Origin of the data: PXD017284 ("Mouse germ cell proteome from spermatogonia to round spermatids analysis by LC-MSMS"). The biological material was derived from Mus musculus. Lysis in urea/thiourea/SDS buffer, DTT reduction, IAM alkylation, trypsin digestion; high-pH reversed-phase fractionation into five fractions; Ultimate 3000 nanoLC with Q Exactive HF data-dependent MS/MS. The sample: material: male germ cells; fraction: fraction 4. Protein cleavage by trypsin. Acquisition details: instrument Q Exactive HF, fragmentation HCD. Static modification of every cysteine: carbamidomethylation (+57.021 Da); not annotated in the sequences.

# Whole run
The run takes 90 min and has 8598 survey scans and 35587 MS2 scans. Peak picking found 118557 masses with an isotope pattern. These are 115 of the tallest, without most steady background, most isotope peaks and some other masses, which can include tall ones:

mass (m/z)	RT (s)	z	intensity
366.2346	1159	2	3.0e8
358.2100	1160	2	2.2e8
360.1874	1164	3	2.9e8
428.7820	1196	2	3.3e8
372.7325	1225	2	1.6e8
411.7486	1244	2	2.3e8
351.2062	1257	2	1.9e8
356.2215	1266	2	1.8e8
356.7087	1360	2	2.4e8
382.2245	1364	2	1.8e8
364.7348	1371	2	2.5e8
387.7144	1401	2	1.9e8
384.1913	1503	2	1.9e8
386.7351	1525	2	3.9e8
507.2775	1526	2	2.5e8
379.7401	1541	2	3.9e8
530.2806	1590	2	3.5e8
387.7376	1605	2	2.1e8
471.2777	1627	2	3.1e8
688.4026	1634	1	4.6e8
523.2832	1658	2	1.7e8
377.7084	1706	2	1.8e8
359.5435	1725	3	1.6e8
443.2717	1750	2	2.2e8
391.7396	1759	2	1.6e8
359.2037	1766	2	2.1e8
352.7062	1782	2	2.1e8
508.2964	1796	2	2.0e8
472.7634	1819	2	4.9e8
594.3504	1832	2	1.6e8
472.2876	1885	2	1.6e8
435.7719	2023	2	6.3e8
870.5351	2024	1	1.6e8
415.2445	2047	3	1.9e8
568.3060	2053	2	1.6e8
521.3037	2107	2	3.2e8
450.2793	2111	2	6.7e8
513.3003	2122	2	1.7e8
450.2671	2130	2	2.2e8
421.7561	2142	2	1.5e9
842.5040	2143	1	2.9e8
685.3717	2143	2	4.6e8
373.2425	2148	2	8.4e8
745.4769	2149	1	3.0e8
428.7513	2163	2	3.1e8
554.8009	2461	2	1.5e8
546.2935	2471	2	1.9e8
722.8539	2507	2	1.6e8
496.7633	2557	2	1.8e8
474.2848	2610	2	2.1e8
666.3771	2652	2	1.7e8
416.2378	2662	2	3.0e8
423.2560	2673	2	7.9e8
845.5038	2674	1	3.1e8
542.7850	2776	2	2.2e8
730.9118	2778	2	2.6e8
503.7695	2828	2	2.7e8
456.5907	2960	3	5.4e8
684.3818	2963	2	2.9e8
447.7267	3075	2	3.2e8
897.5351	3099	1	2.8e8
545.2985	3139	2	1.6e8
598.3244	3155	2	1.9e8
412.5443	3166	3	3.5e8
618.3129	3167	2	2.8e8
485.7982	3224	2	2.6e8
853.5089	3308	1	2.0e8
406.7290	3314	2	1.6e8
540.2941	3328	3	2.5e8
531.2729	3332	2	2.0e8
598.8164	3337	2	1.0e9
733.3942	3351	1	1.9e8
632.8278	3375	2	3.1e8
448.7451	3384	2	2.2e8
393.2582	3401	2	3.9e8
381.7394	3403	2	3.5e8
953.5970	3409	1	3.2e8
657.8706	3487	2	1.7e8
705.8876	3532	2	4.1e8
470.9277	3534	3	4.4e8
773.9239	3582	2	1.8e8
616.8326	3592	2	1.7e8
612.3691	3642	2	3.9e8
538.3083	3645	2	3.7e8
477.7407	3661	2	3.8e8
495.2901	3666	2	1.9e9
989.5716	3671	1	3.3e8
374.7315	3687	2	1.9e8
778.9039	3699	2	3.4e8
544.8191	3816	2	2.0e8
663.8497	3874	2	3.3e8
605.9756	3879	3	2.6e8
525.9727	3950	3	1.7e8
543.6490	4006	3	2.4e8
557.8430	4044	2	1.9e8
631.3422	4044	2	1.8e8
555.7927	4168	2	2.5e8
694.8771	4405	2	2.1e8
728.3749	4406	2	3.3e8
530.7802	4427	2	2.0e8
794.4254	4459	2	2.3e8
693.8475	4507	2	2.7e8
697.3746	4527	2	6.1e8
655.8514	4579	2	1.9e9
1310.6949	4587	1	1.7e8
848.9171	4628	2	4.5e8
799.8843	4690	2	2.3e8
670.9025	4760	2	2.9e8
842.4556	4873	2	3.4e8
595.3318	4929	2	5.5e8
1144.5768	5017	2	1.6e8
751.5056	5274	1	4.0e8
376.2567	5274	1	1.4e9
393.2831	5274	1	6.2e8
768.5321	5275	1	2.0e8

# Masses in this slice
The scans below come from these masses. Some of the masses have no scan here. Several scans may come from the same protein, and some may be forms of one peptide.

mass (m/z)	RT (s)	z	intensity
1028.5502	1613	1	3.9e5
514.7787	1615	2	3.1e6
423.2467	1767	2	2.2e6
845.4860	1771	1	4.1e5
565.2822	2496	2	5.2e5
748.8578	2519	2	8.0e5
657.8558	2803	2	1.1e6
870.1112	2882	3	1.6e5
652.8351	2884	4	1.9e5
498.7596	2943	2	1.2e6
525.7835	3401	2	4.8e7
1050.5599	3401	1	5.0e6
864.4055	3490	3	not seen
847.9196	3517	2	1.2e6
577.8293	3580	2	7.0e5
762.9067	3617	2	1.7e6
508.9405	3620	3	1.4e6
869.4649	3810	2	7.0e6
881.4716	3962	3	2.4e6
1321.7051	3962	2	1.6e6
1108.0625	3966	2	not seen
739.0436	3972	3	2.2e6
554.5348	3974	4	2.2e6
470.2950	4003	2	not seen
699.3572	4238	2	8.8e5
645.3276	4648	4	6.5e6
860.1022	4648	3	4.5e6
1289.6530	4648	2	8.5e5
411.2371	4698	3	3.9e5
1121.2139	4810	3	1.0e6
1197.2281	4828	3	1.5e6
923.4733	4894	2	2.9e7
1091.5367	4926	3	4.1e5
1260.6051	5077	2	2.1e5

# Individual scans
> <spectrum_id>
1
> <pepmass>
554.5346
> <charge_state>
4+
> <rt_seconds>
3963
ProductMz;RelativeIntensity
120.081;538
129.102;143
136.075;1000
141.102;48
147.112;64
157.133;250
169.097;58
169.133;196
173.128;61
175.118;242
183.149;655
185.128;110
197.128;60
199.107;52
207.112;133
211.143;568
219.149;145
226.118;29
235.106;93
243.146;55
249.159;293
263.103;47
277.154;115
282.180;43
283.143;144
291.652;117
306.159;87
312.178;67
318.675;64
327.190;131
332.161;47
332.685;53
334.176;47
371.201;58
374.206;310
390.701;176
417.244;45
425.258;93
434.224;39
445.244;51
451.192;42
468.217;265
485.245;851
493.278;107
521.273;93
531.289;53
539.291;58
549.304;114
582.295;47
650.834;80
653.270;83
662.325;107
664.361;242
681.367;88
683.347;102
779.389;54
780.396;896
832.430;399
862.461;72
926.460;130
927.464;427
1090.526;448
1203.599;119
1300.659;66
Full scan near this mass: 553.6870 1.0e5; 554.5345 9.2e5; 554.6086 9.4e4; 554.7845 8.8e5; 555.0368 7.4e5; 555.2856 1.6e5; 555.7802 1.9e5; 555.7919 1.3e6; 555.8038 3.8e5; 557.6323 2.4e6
Call: NKQNPVYAPLYFPEELHR 99%
Peak labels:
  120.081 imm. F
  136.075 imm. Y
  141.102 int(AP-CO)
  169.097 int(AP)
  169.133 int(PV-CO)
  175.118 y1
  183.149 int(PL-CO)
  197.128 int(PV)
  207.112 int(YA-CO)
  211.143 int(PL)
  226.118 b2-NH3
  235.106 int(YA)
  243.146 b2
  282.180 int(APL)
  283.143 b5-NH3^2+
  291.652 b5^2+
  312.178 y2
  332.161 int(YAP)
  371.201 b3
  374.206 int(PLY)
  390.701 y6^2+
  425.258 y3
  434.224 y10^3+
  445.244 int(YAPL)
  468.217 b4-NH3
  485.245 b4
  521.273 int(PLYF)
  582.295 b5
  650.834 y10^2+
  681.367 b6
  683.347 y5
  780.396 y6
  927.464 y7
  1090.526 y8
  1203.599 y9
  1300.659 y10
Probably mixed in: YLGLMENLR [z=2] - b2 277.154, b3 334.176, y4 531.289, y5 662.325, y7 832.430

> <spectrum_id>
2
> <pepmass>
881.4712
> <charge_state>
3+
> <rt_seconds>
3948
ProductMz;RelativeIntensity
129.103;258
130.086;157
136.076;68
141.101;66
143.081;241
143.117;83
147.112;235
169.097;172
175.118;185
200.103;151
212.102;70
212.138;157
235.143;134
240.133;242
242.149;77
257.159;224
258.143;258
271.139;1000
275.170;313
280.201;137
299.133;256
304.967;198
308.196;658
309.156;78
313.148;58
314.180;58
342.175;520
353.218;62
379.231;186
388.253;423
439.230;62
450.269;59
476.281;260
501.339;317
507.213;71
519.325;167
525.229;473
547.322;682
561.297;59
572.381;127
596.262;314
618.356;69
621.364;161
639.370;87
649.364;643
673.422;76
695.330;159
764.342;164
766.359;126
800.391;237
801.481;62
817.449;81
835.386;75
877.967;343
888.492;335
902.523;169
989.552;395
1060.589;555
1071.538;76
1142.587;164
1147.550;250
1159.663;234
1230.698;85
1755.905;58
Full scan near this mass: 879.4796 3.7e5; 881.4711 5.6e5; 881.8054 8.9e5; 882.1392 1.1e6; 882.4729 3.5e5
Call: AAQAPPLPAAPPNTDAVASTQTALLQK 99%
Peak labels:
  129.103 y1-H2O
  130.086 y1-NH3
  141.101 int(AP-CO)
  143.081 b2
  147.112 y1
  169.097 int(AP)
  200.103 int(AQ)
  212.102 int(PN)
  240.133 int(PAA)
  242.149 int(LQ)
  257.159 y2-H2O
  258.143 y2-NH3
  271.139 b3
  275.170 y2
  308.196 int(PPL)
  309.156 int(PPN)
  313.148 int(PNT)
  314.180 a4
  342.175 b4
  353.218 int(LPAA)
  379.231 int(APPL)
  388.253 y3
  439.230 b5
  450.269 int(PLPAA)
  476.281 int(PPLPA)
  501.339 y4
  525.229 int(PPNTD)
  547.322 int(PPLPAA)
  572.381 y5
  596.262 int(PPNTDA)
  649.364 b7
  673.422 y6
  801.481 y7
  817.449 b9
  877.967 y17^2+
  888.492 b10
  902.523 y8
  989.552 y9
  1060.589 y10
  1159.663 y11
  1230.698 y12

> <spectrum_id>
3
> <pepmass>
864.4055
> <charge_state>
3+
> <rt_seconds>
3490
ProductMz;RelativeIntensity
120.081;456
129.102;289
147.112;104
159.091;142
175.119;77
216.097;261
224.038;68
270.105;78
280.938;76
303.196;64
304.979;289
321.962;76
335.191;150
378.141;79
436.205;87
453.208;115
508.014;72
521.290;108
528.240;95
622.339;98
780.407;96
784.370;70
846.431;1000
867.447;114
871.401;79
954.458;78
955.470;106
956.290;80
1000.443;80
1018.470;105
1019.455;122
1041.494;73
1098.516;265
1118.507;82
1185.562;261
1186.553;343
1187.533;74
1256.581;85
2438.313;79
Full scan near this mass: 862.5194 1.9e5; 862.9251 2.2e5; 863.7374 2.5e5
Call: VEHSPFSSFVSQASGSSSSATSVTSK as its M+3 isotope 99%
Peak labels:
  120.081 imm. F
  129.102 y1-H2O
  147.112 y1
  216.097 int(SQ)
  335.191 y3
  436.205 b8^2+
  453.208 b4
  521.290 y5
  622.339 y6
  780.407 y8
  784.370 b7
  867.447 y9
  871.401 b8
  954.458 y10
  1000.443 b9-H2O
  1018.470 b9
  1041.494 y11
  1098.516 y12
  1118.507 b23-H2O^2+
  1185.562 y13
  1186.553 b11-H2O
  1256.581 y14

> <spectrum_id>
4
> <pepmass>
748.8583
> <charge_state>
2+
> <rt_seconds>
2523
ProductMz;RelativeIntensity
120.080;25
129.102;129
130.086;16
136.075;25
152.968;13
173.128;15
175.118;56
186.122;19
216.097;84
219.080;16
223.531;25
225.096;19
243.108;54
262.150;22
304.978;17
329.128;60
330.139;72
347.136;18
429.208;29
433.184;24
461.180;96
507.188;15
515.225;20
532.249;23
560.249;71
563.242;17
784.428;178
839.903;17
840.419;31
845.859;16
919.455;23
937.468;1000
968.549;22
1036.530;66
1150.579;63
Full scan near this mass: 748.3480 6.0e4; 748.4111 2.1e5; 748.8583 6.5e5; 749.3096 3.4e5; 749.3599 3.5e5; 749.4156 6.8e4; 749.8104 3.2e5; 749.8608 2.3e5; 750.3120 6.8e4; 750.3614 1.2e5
Call: MSQNVPSTNYLSR 99%
Peak labels:
  136.075 imm. Y
  175.118 y1
  216.097 int(SQ)
  219.080 b2
  243.108 int(QN)
  262.150 y2
  329.128 b3-H2O
  330.139 int(SQN)
  347.136 b3
  429.208 int(SQNV)
  433.184 a4
  461.180 b4
  532.249 a5
  560.249 b5
  563.242 int(PSTNY)
  840.419 y7
  919.455 y8-H2O
  937.468 y8
  1036.530 y9
  1150.579 y10

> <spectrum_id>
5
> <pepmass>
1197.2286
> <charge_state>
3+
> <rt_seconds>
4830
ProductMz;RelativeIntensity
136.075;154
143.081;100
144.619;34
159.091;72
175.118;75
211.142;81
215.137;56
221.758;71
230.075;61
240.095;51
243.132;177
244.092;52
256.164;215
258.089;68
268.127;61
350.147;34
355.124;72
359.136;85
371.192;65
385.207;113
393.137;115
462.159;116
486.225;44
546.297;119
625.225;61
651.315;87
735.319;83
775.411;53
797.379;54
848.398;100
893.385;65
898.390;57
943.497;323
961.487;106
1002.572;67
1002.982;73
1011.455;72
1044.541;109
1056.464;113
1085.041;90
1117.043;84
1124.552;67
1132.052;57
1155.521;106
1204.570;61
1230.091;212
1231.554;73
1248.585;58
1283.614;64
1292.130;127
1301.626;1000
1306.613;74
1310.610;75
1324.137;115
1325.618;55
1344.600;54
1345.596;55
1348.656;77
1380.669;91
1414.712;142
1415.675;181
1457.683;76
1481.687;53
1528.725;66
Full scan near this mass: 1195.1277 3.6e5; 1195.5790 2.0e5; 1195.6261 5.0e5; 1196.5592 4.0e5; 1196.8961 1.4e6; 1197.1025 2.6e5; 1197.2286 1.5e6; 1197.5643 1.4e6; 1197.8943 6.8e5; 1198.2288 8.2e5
Call: AALEQDMAFWYGPHWQ(+0.98)EIIPCTPATQHYVK as its M+1 isotope 60%; AALEQDMAFWYGPHWQEIIPCTPATQHYVK as its M+2 isotope 30%
Peak labels under the best match:
  136.075 imm. Y
  143.081 b2
  159.091 imm. W
  211.142 int(IP)
  215.137 int(LE-CO)
  243.132 int(LE)
  244.092 int(QD)
  256.164 b3
  258.089 int(PC)
  350.147 int(WY)
  359.136 int(PCT)
  371.192 int(LEQ)
  385.207 b4
  546.297 y4
  651.315 y11^2+
  775.411 y6
  893.385 b15-H2O^2+
  943.497 y8
  1044.541 y9
  1132.052 y19^2+
  1204.570 y10
  1283.614 y11-H2O
  1301.626 y11
  1306.613 y21^2+
  1414.712 y12
  1415.675 y23^2+

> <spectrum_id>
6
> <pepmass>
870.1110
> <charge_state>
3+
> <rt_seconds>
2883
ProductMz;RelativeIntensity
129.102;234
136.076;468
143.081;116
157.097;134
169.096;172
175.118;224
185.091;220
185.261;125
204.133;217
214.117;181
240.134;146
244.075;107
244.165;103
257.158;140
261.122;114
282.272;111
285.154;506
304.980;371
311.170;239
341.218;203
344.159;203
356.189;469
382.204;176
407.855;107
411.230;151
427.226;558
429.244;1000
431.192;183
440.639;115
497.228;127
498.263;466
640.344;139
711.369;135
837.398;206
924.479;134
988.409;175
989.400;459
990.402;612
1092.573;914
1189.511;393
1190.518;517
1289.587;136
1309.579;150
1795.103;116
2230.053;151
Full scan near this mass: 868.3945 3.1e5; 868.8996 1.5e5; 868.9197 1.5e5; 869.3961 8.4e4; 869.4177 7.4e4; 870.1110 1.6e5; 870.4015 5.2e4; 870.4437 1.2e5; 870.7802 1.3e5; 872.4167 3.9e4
Call: AAAAAAAAAATATSTAATTPAAAAQQNPPK 90%
Peak labels:
  129.102 y1-H2O
  143.081 b2
  214.117 b3
  240.134 int(PAA)
  244.165 y2
  257.158 a4
  285.154 b4
  311.170 int(PAAA)
  341.218 y3
  356.189 b5
  382.204 int(PAAAA)
  427.226 b6
  498.263 b7
  640.344 b9
  711.369 b10
  924.479 y9
  1092.573 y11

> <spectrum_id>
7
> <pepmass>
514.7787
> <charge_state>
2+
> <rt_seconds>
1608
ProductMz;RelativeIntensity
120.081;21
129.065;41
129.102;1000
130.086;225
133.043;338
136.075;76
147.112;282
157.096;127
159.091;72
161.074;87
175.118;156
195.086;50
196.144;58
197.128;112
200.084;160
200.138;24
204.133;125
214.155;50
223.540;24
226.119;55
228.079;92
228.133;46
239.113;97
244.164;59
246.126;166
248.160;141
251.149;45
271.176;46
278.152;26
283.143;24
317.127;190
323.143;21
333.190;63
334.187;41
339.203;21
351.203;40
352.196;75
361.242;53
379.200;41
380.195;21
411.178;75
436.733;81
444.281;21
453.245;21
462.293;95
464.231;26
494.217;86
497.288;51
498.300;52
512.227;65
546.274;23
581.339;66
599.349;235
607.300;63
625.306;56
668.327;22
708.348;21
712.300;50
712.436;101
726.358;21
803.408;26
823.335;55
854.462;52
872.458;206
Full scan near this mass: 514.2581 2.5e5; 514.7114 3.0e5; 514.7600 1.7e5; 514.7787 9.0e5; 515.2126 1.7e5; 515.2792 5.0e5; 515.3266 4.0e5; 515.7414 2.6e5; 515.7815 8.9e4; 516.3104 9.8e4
Call: GVCIHTLTK 99%
Peak labels:
  129.102 a2
  130.086 y1-NH3
  133.043 imm. C(cam)
  147.112 y1
  157.096 b2
  239.113 int(HT)
  248.160 y2
  251.149 int(IH)
  317.127 b3
  334.187 int(IHT-H2O)
  352.196 int(IHT)
  361.242 y3
  411.178 int(CIH)
  436.733 y7^2+
  444.281 y4-H2O
  453.245 int(HTLT)
  462.293 y4
  512.227 int(CIHT)
  581.339 y5-H2O
  599.349 y5
  712.436 y6
  854.462 y7-H2O
  872.458 y7

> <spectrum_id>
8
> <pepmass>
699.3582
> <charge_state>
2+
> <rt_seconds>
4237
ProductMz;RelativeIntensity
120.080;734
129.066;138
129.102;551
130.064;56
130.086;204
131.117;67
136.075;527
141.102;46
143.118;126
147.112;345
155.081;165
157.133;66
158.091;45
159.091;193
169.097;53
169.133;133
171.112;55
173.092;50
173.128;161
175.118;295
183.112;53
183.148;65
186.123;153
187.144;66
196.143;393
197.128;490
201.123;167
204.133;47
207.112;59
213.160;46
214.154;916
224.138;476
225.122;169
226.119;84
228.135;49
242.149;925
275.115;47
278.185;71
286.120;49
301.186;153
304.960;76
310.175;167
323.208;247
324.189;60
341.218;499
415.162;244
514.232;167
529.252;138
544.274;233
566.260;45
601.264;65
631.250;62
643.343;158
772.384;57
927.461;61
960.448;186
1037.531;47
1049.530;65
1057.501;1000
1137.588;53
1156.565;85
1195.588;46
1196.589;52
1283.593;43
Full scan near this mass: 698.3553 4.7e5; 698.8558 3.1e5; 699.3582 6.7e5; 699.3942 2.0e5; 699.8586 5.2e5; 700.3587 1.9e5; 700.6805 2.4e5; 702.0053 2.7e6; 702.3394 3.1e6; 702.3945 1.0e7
Call: QLVPGMEVSFYK 99%
Peak labels:
  120.080 imm. F
  129.102 y1-H2O
  130.086 y1-NH3
  136.075 imm. Y
  147.112 y1
  155.081 int(PG)
  169.133 int(VP-CO)
  197.128 int(VP)
  213.160 int(LV)
  214.154 a2
  224.138 b2-H2O
  225.122 b2-NH3
  242.149 b2
  286.120 int(PGM)
  310.175 y2
  323.208 b3-H2O
  324.189 b3-NH3
  341.218 b3
  415.162 int(PGME)
  514.232 int(PGMEV)
  529.252 y9^2+
  544.274 y4
  601.264 int(PGMEVS)
  643.343 y5
  772.384 y6
  960.448 y8
  1057.501 y9
  1156.565 y10

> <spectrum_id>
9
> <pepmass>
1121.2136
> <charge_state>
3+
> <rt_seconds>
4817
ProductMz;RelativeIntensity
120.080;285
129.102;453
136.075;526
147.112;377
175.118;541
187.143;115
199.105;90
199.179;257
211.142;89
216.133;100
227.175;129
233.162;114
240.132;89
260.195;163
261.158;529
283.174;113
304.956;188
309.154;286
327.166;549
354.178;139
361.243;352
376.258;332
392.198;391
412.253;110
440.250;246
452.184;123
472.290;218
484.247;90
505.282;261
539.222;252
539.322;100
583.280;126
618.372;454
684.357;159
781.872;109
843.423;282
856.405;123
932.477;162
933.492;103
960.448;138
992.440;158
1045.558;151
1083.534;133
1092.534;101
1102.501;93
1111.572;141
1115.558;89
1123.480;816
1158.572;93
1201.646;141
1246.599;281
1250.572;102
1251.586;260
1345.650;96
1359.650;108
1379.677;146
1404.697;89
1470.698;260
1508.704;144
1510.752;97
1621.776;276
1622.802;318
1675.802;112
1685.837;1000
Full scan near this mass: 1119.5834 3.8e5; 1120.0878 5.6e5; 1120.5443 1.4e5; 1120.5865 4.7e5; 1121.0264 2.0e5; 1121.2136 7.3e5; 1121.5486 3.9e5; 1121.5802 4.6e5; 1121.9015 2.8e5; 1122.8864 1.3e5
Call: GQSHEPENLMPTQIIPGTALYNIGDMVHAAR as its M+1 isotope 90%
Peak labels:
  136.075 imm. Y
  175.118 y1
  309.154 int(PTQ-H2O)
  327.166 int(PTQ)
  440.250 int(PTQI)
  539.222 b5
  684.357 y6
  781.872 b14^2+
  843.423 y16^2+
  856.405 y8
  992.440 b9
  1083.534 y10
  1123.480 b10
  1246.599 y11
  1675.802 b15
  1685.837 y16

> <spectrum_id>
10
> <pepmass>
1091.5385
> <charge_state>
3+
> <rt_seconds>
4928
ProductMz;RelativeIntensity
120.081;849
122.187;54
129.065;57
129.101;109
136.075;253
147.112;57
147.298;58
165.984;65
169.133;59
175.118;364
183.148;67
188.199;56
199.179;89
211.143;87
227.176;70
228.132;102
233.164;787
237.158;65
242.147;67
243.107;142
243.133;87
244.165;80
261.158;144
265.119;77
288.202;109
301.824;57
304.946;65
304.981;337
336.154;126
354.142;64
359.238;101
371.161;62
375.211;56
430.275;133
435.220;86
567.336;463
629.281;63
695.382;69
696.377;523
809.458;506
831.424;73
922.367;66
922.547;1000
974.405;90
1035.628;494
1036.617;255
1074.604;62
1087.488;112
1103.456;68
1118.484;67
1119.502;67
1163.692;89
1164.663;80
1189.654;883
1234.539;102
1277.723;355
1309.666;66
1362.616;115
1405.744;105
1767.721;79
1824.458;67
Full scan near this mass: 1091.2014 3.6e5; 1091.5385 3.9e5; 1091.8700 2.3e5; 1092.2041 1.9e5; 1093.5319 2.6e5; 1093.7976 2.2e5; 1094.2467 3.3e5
Call: FLSDAN(+0.98)GMHLFQMGTDVQNQILLEHAALR as its M+2 isotope 90%
Peak labels:
  120.081 imm. F
  175.118 y1
  199.179 int(IL-CO)
  227.176 int(IL)
  228.132 int(VQ)
  233.164 a2
  242.147 int(QI)
  243.107 int(QN)
  243.133 int(LE)
  261.158 b2
  288.202 y2
  359.238 y3
  430.275 y4
  567.336 y5
  696.377 y6
  809.458 y7
  922.547 y8
  974.405 b9
  1035.628 y9
  1087.488 b10
  1118.484 b20^2+
  1163.692 y10
  1234.539 b11
  1277.723 y11
  1362.616 b12

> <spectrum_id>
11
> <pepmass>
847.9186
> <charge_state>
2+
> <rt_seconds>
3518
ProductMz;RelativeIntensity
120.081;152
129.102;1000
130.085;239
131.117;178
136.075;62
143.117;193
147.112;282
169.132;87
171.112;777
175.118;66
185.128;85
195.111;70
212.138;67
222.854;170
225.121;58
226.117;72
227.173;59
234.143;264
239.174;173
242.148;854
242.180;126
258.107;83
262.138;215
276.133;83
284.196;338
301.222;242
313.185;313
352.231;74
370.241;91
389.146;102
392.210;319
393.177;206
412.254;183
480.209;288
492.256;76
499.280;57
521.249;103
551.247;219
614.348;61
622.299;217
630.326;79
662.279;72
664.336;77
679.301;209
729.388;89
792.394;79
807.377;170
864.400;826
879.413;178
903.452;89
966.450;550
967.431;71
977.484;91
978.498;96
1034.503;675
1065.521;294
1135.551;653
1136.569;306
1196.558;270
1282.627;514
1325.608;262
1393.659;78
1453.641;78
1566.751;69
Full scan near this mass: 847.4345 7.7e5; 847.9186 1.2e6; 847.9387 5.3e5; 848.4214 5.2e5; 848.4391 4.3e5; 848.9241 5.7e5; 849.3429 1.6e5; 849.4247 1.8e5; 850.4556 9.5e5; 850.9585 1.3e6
Call: KLQEMVSSIQASMDK 99%
Peak labels:
  129.102 y1-H2O
  130.085 y1-NH3
  147.112 y1
  262.138 y2
  313.185 int(IQA)
  352.231 b3-H2O
  370.241 b3
  389.146 int(QEM)
  393.177 y3
  480.209 y4
  499.280 b4
  551.247 y5
  630.326 b5
  662.279 y6-NH3
  679.301 y6
  729.388 b6
  792.394 y7
  879.413 y8
  903.452 b8
  966.450 y9
  1065.521 y10
  1196.558 y11
  1325.608 y12
  1453.641 y13
  1566.751 y14
Probably mixed in: VALQFTGLGGQTESASK [z=2] - b2 171.112, y2 234.143, b3 284.196, y4 392.210, b4 412.254, y5 521.249, y6 622.299, y8 807.377, y9 864.400, y10 977.484, y11 1034.503, y12 1135.551

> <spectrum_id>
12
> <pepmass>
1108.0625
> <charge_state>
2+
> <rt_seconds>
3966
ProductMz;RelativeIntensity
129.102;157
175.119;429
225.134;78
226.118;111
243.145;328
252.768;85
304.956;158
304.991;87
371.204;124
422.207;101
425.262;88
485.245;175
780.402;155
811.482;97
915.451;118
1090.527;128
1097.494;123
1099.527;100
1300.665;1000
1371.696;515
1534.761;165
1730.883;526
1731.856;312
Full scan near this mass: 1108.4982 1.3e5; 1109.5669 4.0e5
Same neutral mass as scan 1, at another charge and at about the same time. Shared peaks include scan 1's b2, b3, b4, y1, y3, y6, y8 and y10.
Call: NKQNPVYAPLYFPEELHR 99%
Peak labels:
  175.119 y1
  225.134 b2-H2O
  226.118 b2-NH3
  243.145 b2
  371.204 b3
  425.262 y3
  485.245 b4
  780.402 y6
  1090.527 y8
  1300.665 y10
  1371.696 y11
  1534.761 y12
  1730.883 y14

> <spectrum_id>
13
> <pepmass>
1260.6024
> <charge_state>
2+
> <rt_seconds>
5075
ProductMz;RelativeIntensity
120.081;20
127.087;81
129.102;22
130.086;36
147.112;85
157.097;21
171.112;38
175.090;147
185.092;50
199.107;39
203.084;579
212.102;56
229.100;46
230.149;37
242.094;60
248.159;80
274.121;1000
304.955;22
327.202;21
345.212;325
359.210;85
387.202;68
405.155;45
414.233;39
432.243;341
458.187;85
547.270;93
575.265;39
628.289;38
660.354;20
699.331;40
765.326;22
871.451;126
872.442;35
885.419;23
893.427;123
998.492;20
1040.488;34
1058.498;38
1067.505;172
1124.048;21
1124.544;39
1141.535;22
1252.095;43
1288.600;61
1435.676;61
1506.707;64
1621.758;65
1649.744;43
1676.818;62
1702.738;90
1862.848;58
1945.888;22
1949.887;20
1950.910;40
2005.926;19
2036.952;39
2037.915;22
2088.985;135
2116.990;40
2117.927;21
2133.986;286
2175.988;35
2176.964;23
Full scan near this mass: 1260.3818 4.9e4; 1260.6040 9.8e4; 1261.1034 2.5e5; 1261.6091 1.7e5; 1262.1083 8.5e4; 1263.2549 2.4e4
Call: unknown

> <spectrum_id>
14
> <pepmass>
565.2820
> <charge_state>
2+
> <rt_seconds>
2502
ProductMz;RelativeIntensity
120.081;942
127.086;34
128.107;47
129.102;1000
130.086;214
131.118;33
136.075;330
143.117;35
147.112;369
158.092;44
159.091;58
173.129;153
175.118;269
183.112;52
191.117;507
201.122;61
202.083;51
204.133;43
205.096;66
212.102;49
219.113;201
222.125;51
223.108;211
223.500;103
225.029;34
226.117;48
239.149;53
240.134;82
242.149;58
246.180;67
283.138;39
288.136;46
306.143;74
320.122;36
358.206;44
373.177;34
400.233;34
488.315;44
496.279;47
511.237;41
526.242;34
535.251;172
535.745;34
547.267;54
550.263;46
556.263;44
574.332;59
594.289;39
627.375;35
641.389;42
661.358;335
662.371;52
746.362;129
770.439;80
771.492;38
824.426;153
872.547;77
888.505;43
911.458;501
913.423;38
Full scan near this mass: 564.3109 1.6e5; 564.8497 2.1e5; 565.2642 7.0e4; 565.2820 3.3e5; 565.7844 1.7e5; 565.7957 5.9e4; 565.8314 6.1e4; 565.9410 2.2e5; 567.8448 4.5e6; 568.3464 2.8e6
Call: AFSYSSQLAR 99%
Peak labels:
  120.081 imm. F
  136.075 imm. Y
  158.092 y1-NH3
  175.118 y1
  191.117 a2
  219.113 b2
  242.149 int(QL)
  288.136 b3-H2O
  306.143 b3
  574.332 y5
  661.358 y6
  824.426 y7
  911.458 y8

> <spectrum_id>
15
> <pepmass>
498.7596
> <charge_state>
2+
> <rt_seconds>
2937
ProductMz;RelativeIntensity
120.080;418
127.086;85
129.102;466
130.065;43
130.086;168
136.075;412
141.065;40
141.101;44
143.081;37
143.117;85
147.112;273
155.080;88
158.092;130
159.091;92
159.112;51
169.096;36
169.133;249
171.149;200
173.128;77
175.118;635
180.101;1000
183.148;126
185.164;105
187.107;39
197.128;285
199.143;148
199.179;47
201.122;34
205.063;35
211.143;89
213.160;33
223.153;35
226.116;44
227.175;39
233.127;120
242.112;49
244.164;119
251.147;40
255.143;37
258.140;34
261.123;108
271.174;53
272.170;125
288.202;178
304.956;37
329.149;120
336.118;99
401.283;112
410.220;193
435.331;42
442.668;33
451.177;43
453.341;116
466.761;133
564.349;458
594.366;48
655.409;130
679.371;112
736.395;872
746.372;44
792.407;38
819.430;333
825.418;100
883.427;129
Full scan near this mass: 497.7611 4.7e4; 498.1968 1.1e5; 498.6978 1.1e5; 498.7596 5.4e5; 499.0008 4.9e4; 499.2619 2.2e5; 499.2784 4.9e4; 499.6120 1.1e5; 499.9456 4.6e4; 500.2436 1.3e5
Call: LM(+15.99)GDYLLR 99%
Peak labels:
  136.075 imm. Y
  158.092 y1-NH3
  175.118 y1
  197.128 b2-CH4SO
  233.127 a2
  261.123 b2
  271.174 y2-NH3
  288.202 y2
  336.118 int(GDY)
  401.283 y3
  466.761 p-CH4SO^2+
  564.349 y4
  679.371 y5
  736.395 y6
  819.430 y7-CH4SO
  883.427 y7

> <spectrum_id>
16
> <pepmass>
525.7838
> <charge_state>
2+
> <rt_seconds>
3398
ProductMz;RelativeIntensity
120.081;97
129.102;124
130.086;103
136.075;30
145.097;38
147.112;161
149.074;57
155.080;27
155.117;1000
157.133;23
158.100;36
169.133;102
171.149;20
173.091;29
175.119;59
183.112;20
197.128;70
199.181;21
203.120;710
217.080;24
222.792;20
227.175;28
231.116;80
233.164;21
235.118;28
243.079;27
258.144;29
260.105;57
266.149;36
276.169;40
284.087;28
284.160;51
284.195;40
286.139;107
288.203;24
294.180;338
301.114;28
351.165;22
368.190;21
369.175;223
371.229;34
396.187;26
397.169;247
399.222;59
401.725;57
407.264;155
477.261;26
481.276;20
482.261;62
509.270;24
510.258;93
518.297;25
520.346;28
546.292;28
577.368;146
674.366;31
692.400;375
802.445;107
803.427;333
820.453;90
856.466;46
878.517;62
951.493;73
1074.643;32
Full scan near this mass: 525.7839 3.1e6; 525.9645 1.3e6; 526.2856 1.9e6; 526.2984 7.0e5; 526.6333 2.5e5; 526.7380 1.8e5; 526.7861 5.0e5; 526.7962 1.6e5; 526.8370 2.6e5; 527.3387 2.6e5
Call: VMQN(+0.98)GLLFK 99%
Peak labels:
  120.081 imm. F
  129.102 y1-H2O
  130.086 y1-NH3
  147.112 y1
  199.181 int(LL-CO)
  203.120 a2
  227.175 int(LL)
  231.116 b2
  260.105 int(MQ)
  276.169 y2-H2O
  284.195 int(GLL)
  286.139 int(N(+0.98)GL)
  294.180 y2
  301.114 int(QN(+0.98)G)
  399.222 int(N(+0.98)GLL)
  407.264 y3
  520.346 y4
  577.368 y5
  692.400 y6
  803.427 y7-NH3
  820.453 y7
  951.493 y8

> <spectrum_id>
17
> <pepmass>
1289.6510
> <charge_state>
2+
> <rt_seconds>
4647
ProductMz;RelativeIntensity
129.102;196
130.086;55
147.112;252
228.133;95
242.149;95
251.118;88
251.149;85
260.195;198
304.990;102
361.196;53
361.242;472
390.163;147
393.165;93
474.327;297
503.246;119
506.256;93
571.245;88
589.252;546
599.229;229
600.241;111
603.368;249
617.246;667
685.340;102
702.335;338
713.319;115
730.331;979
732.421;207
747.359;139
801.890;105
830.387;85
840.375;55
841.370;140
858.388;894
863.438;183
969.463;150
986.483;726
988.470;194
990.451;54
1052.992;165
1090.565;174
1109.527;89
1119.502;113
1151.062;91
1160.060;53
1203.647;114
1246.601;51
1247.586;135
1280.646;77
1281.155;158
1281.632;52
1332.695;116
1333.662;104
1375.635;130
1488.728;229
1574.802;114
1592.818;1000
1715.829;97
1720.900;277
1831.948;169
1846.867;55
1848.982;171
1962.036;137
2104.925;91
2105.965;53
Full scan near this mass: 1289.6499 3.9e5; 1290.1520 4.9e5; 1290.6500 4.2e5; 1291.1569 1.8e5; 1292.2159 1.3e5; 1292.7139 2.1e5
Call: FMNSHLQKPYEINLMEELTLK 99%
Peak labels:
  129.102 y1-H2O
  130.086 y1-NH3
  147.112 y1
  228.133 int(IN)
  242.149 int(LQ)
  251.118 a2
  251.149 int(HL)
  260.195 y2
  361.242 y3
  390.163 int(PYE)
  393.165 b3
  474.327 y4
  503.246 int(PYEI)
  589.252 a5
  599.229 b5-H2O
  603.368 y5
  617.246 b5
  702.335 a6
  713.319 b6-NH3
  730.331 b6
  732.421 y6
  801.890 b13^2+
  830.387 a7
  840.375 b7-H2O
  841.370 b7-NH3
  858.388 b7
  863.438 y7
  969.463 b8-NH3
  986.483 b8
  988.470 b16^2+
  1052.992 b17^2+
  1090.565 y9
  1109.527 b18^2+
  1151.062 b19-H2O^2+
  1160.060 b19^2+
  1203.647 y10
  1246.601 b10
  1280.646 p-H2O^2+
  1281.155 p-NH3^2+
  1332.695 y11
  1375.635 b11
  1488.728 b12
  1574.802 y13-H2O
  1592.818 y13
  1715.829 b14
  1720.900 y14
  1831.948 y15-NH3
  1846.867 b15
  1848.982 y15
  1962.036 y16

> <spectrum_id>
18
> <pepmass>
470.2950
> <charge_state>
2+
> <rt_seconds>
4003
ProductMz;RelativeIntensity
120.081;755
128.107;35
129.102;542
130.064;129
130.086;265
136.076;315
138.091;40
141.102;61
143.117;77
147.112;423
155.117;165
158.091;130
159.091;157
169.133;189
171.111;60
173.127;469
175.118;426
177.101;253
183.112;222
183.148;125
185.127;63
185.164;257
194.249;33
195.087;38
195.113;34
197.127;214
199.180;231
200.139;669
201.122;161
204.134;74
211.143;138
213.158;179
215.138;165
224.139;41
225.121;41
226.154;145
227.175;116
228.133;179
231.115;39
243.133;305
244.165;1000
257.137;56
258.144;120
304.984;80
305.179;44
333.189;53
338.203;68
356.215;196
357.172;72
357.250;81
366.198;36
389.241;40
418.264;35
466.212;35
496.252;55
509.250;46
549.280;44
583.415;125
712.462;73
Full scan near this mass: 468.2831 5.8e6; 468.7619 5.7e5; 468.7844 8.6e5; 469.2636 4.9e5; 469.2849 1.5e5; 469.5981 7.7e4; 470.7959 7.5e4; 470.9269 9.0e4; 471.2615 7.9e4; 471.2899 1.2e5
Call: NLELLIPK 80%; QLDLLLPK 15%
Peak labels under the best match:
  129.102 y1-H2O
  130.086 y1-NH3
  147.112 y1
  200.139 a2
  226.154 y2-H2O
  228.133 b2
  244.165 y2
  338.203 int(LEL-H2O)
  356.215 int(LEL)
  357.172 b3
  357.250 y3
  583.415 y5
  712.462 y6

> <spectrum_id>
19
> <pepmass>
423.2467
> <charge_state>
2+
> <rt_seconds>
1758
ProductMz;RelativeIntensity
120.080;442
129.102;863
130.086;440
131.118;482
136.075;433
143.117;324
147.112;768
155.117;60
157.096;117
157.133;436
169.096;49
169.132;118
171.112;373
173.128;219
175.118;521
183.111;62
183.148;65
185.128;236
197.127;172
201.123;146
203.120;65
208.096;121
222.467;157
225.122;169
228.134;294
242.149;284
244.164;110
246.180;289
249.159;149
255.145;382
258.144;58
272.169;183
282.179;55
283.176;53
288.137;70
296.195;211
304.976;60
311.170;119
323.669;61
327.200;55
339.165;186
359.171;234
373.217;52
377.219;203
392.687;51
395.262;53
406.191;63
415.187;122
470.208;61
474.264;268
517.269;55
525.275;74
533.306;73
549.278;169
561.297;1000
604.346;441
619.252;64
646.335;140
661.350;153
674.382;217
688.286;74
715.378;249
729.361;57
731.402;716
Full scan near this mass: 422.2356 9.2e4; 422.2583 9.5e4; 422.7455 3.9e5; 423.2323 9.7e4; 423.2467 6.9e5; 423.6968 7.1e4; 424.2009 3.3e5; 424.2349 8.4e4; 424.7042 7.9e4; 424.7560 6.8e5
Call: LQAGVMVK 98%
Peak labels:
  129.102 y1-H2O
  130.086 y1-NH3
  147.112 y1
  225.122 b2-NH3
  228.134 int(AGV)
  242.149 b2
  246.180 y2
  288.137 int(GVM)
  359.171 int(AGVM)
  377.219 y3
  533.306 y5
  604.346 y6
  715.378 y7-NH3

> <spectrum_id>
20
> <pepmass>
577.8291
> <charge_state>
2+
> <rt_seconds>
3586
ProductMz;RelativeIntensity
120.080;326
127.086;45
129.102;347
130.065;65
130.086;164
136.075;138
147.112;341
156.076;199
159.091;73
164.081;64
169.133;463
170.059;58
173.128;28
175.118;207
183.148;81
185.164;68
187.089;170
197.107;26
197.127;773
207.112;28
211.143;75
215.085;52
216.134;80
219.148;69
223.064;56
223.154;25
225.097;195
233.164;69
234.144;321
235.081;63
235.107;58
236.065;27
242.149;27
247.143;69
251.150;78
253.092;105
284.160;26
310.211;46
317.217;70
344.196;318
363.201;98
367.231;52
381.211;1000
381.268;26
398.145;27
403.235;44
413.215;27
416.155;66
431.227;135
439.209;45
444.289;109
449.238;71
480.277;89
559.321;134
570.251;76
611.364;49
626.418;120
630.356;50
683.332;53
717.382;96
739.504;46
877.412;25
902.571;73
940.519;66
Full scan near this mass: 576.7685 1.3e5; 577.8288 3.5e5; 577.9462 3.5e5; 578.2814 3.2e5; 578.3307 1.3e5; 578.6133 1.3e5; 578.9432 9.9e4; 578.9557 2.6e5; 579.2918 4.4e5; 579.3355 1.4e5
Call: N(+0.98)HYIPLVGIK 99%
Peak labels:
  129.102 y1-H2O
  130.086 y1-NH3
  136.075 imm. Y
  147.112 y1
  225.097 a2
  235.081 b2-H2O
  236.065 b2-NH3
  253.092 b2
  317.217 y3
  398.145 b3-H2O
  416.155 b3
  626.418 y6
  739.504 y7
  902.571 y8

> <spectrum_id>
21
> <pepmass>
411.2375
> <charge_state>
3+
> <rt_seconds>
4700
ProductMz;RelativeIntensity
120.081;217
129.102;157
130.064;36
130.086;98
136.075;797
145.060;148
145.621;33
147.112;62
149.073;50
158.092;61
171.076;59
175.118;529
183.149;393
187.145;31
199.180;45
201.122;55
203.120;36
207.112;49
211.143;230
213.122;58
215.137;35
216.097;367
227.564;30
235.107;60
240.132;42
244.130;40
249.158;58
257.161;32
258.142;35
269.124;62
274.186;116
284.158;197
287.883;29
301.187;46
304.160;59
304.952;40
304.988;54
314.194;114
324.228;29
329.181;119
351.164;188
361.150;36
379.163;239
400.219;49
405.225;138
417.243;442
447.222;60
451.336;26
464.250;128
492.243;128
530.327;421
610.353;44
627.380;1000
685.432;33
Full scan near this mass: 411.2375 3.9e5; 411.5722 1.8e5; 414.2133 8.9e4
Call: SGAYLIPLLER 99%
Peak labels:
  136.075 imm. Y
  145.060 b2
  158.092 y1-NH3
  175.118 y1
  183.149 int(IP-CO)
  207.112 int(AY-CO)
  211.143 int(IP)
  216.097 b3
  235.107 int(AY)
  304.160 y2
  314.194 y5^2+
  324.228 int(LIP)
  351.164 a4
  361.150 b4-H2O
  379.163 b4
  400.219 y3-NH3
  417.243 y3
  464.250 a5
  492.243 b5
  530.327 y4
  610.353 y5-NH3
  627.380 y5

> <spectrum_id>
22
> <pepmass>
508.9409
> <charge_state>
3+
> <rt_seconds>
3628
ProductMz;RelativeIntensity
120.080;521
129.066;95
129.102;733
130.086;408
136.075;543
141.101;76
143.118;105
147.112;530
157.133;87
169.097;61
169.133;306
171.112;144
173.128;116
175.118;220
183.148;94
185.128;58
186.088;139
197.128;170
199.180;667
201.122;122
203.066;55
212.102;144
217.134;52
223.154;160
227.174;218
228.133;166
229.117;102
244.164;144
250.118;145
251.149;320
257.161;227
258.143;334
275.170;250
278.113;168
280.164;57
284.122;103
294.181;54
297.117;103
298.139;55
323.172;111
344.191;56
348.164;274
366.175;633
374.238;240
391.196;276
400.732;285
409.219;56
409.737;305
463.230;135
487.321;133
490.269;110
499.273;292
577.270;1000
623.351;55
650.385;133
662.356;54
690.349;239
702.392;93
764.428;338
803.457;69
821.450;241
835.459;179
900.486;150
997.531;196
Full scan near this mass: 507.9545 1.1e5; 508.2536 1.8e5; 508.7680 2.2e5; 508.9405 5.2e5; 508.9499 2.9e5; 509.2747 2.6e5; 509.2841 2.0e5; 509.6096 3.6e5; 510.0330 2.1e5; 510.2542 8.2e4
Call: HLDPNLANYLVQK 99%
Peak labels:
  129.102 y1-H2O
  130.086 y1-NH3
  136.075 imm. Y
  147.112 y1
  157.133 int(LA-CO)
  185.128 int(LA)
  186.088 int(AN)
  201.122 int(LD-CO)
  212.102 int(PN)
  223.154 a2
  228.133 int(NL)
  229.117 int(LD)
  244.164 y4^2+
  250.118 int(NY-CO)
  251.149 b2
  257.161 y2-H2O
  258.143 y2-NH3
  275.170 y2
  278.113 int(NY)
  348.164 b3-H2O
  366.175 b3
  374.238 y3
  391.196 int(NYL)
  463.230 b4
  487.321 y4
  577.270 b5
  650.385 y5
  662.356 a6
  690.349 b6
  764.428 y6
  835.459 y7

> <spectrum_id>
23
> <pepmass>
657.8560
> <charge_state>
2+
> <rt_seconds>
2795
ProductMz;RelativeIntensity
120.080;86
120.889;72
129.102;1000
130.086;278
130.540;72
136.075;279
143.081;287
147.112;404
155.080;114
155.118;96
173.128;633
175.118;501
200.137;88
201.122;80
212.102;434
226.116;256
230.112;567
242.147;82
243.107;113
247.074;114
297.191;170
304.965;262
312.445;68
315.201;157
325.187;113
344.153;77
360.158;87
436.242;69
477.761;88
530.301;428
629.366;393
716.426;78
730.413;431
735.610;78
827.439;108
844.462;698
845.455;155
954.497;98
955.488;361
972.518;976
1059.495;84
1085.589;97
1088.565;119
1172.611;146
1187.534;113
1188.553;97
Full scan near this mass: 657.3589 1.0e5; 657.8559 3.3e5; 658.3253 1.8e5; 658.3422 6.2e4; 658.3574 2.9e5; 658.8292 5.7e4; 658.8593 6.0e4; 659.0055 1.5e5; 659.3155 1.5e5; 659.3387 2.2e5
Call: AASIQNTVQNLR 99%
Peak labels:
  143.081 b2
  173.128 int(SI-CO)
  175.118 y1
  201.122 int(SI)
  212.102 b3-H2O
  230.112 b3
  242.147 int(IQ)
  243.107 int(QN)
  325.187 b4-H2O
  344.153 int(QNT)
  477.761 y8-H2O^2+
  530.301 y4
  629.366 y5
  730.413 y6
  827.439 y7-NH3
  844.462 y7
  954.497 y8-H2O
  955.488 y8-NH3
  972.518 y8
  1085.589 y9

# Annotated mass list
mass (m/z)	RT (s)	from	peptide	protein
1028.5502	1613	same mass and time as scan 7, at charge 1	GVCIHTLTK	Tbl1x
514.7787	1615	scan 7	GVCIHTLTK	Tbl1x
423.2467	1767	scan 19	LQAGVMVK	Cip2a
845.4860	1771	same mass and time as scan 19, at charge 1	LQAGVMVK	Cip2a
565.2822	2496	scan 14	AFSYSSQLAR	Zfp105
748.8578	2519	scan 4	MSQNVPSTNYLSR	Kdm3b
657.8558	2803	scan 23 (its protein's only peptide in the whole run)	AASIQNTVQNLR	Senp7 (rests on one peptide)
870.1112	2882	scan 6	AAAAAAAAAATATSTAATTPAAAAQQNPPK	Tbl1x
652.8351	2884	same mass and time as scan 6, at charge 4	AAAAAAAAAATATSTAATTPAAAAQQNPPK	Tbl1x
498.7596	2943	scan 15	LM(+15.99)GDYLLR	Znrd2
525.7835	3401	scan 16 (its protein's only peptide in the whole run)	VMQN(+0.98)GLLFK	Gpd1l (rests on one peptide)
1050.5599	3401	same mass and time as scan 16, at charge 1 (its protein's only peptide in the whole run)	VMQN(+0.98)GLLFK	Gpd1l (rests on one peptide)
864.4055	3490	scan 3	VEHSPFSSFVSQASGSSSSATSVTSK as its M+3 isotope	Kdm3b
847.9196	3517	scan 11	KLQEMVSSIQASMDK	Vcpip1
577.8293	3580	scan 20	N(+0.98)HYIPLVGIK	Vcpip1
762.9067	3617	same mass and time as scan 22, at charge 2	HLDPNLANYLVQK	Suv39h1
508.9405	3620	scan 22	HLDPNLANYLVQK	Suv39h1
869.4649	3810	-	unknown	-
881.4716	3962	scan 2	AAQAPPLPAAPPNTDAVASTQTALLQK	Znrd2
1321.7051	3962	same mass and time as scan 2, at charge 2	AAQAPPLPAAPPNTDAVASTQTALLQK	Znrd2
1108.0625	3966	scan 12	NKQNPVYAPLYFPEELHR	Hmox1
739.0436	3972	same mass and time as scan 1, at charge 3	NKQNPVYAPLYFPEELHR	Hmox1
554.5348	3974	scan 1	NKQNPVYAPLYFPEELHR	Hmox1
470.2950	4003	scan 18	NLELLIPK (uncertain)	Zfp105, if the peptide is right
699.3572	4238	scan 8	QLVPGMEVSFYK	Cip2a
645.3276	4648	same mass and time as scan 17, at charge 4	FMNSHLQKPYEINLMEELTLK	Ddx6
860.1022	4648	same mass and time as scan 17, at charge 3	FMNSHLQKPYEINLMEELTLK	Ddx6
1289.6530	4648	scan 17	FMNSHLQKPYEINLMEELTLK	Ddx6
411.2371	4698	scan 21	SGAYLIPLLER	Ddx6
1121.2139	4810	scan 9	GQSHEPENLMPTQIIPGTALYNIGDMVHAAR as its M+1 isotope	Kdm3b
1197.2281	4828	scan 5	AALEQDMAFWYGPHWQ(+0.98)EIIPCTPATQHYVK as its M+1 isotope (uncertain)	Hmox1
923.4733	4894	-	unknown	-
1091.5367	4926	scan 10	FLSDAN(+0.98)GMHLFQMGTDVQNQILLEHAALR as its M+2 isotope	Kdm3b
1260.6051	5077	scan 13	unknown	-

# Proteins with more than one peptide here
- Scans 1, 5 and 12: 2 peptides of Heme oxygenase 1 (Hmox1, P14901). These scans cover residues 68-85 and 87-116 of its 289 residues.
- Scans 2 and 15: 2 peptides of Protein ZNRD2 (Znrd2, P56873). These scans cover residues 37-44 and 134-160 of its 199 residues.
- Scans 3, 4, 9 and 10: 4 peptides of Lysine-specific demethylase 3B (Kdm3b, Q6ZPY7). These scans cover residues 148-176, 531-543, 645-670 and 1086-1116 of its 1762 residues.
- Scans 6 and 7: 2 peptides of F-box-like/WD repeat-containing protein TBL1X (Tbl1x, Q9QXE7). These scans cover residues 110-139 and 445-453 of its 527 residues.
- Scans 8 and 19: 2 peptides of Protein CIP2A (Cip2a, Q8BWY9). These scans cover residues 492-503 and 606-613 of its 907 residues.
- Scans 11 and 20: 2 peptides of Deubiquitinating protein VCPIP1 (Vcpip1, Q8CDG3). These scans cover residues 352-361 and 1107-1121 of its 1220 residues.
- Scans 17 and 21: 2 peptides of Probable ATP-dependent RNA helicase DDX6 (Ddx6, P54823). These scans cover residues 147-157 and 287-307 of its 483 residues.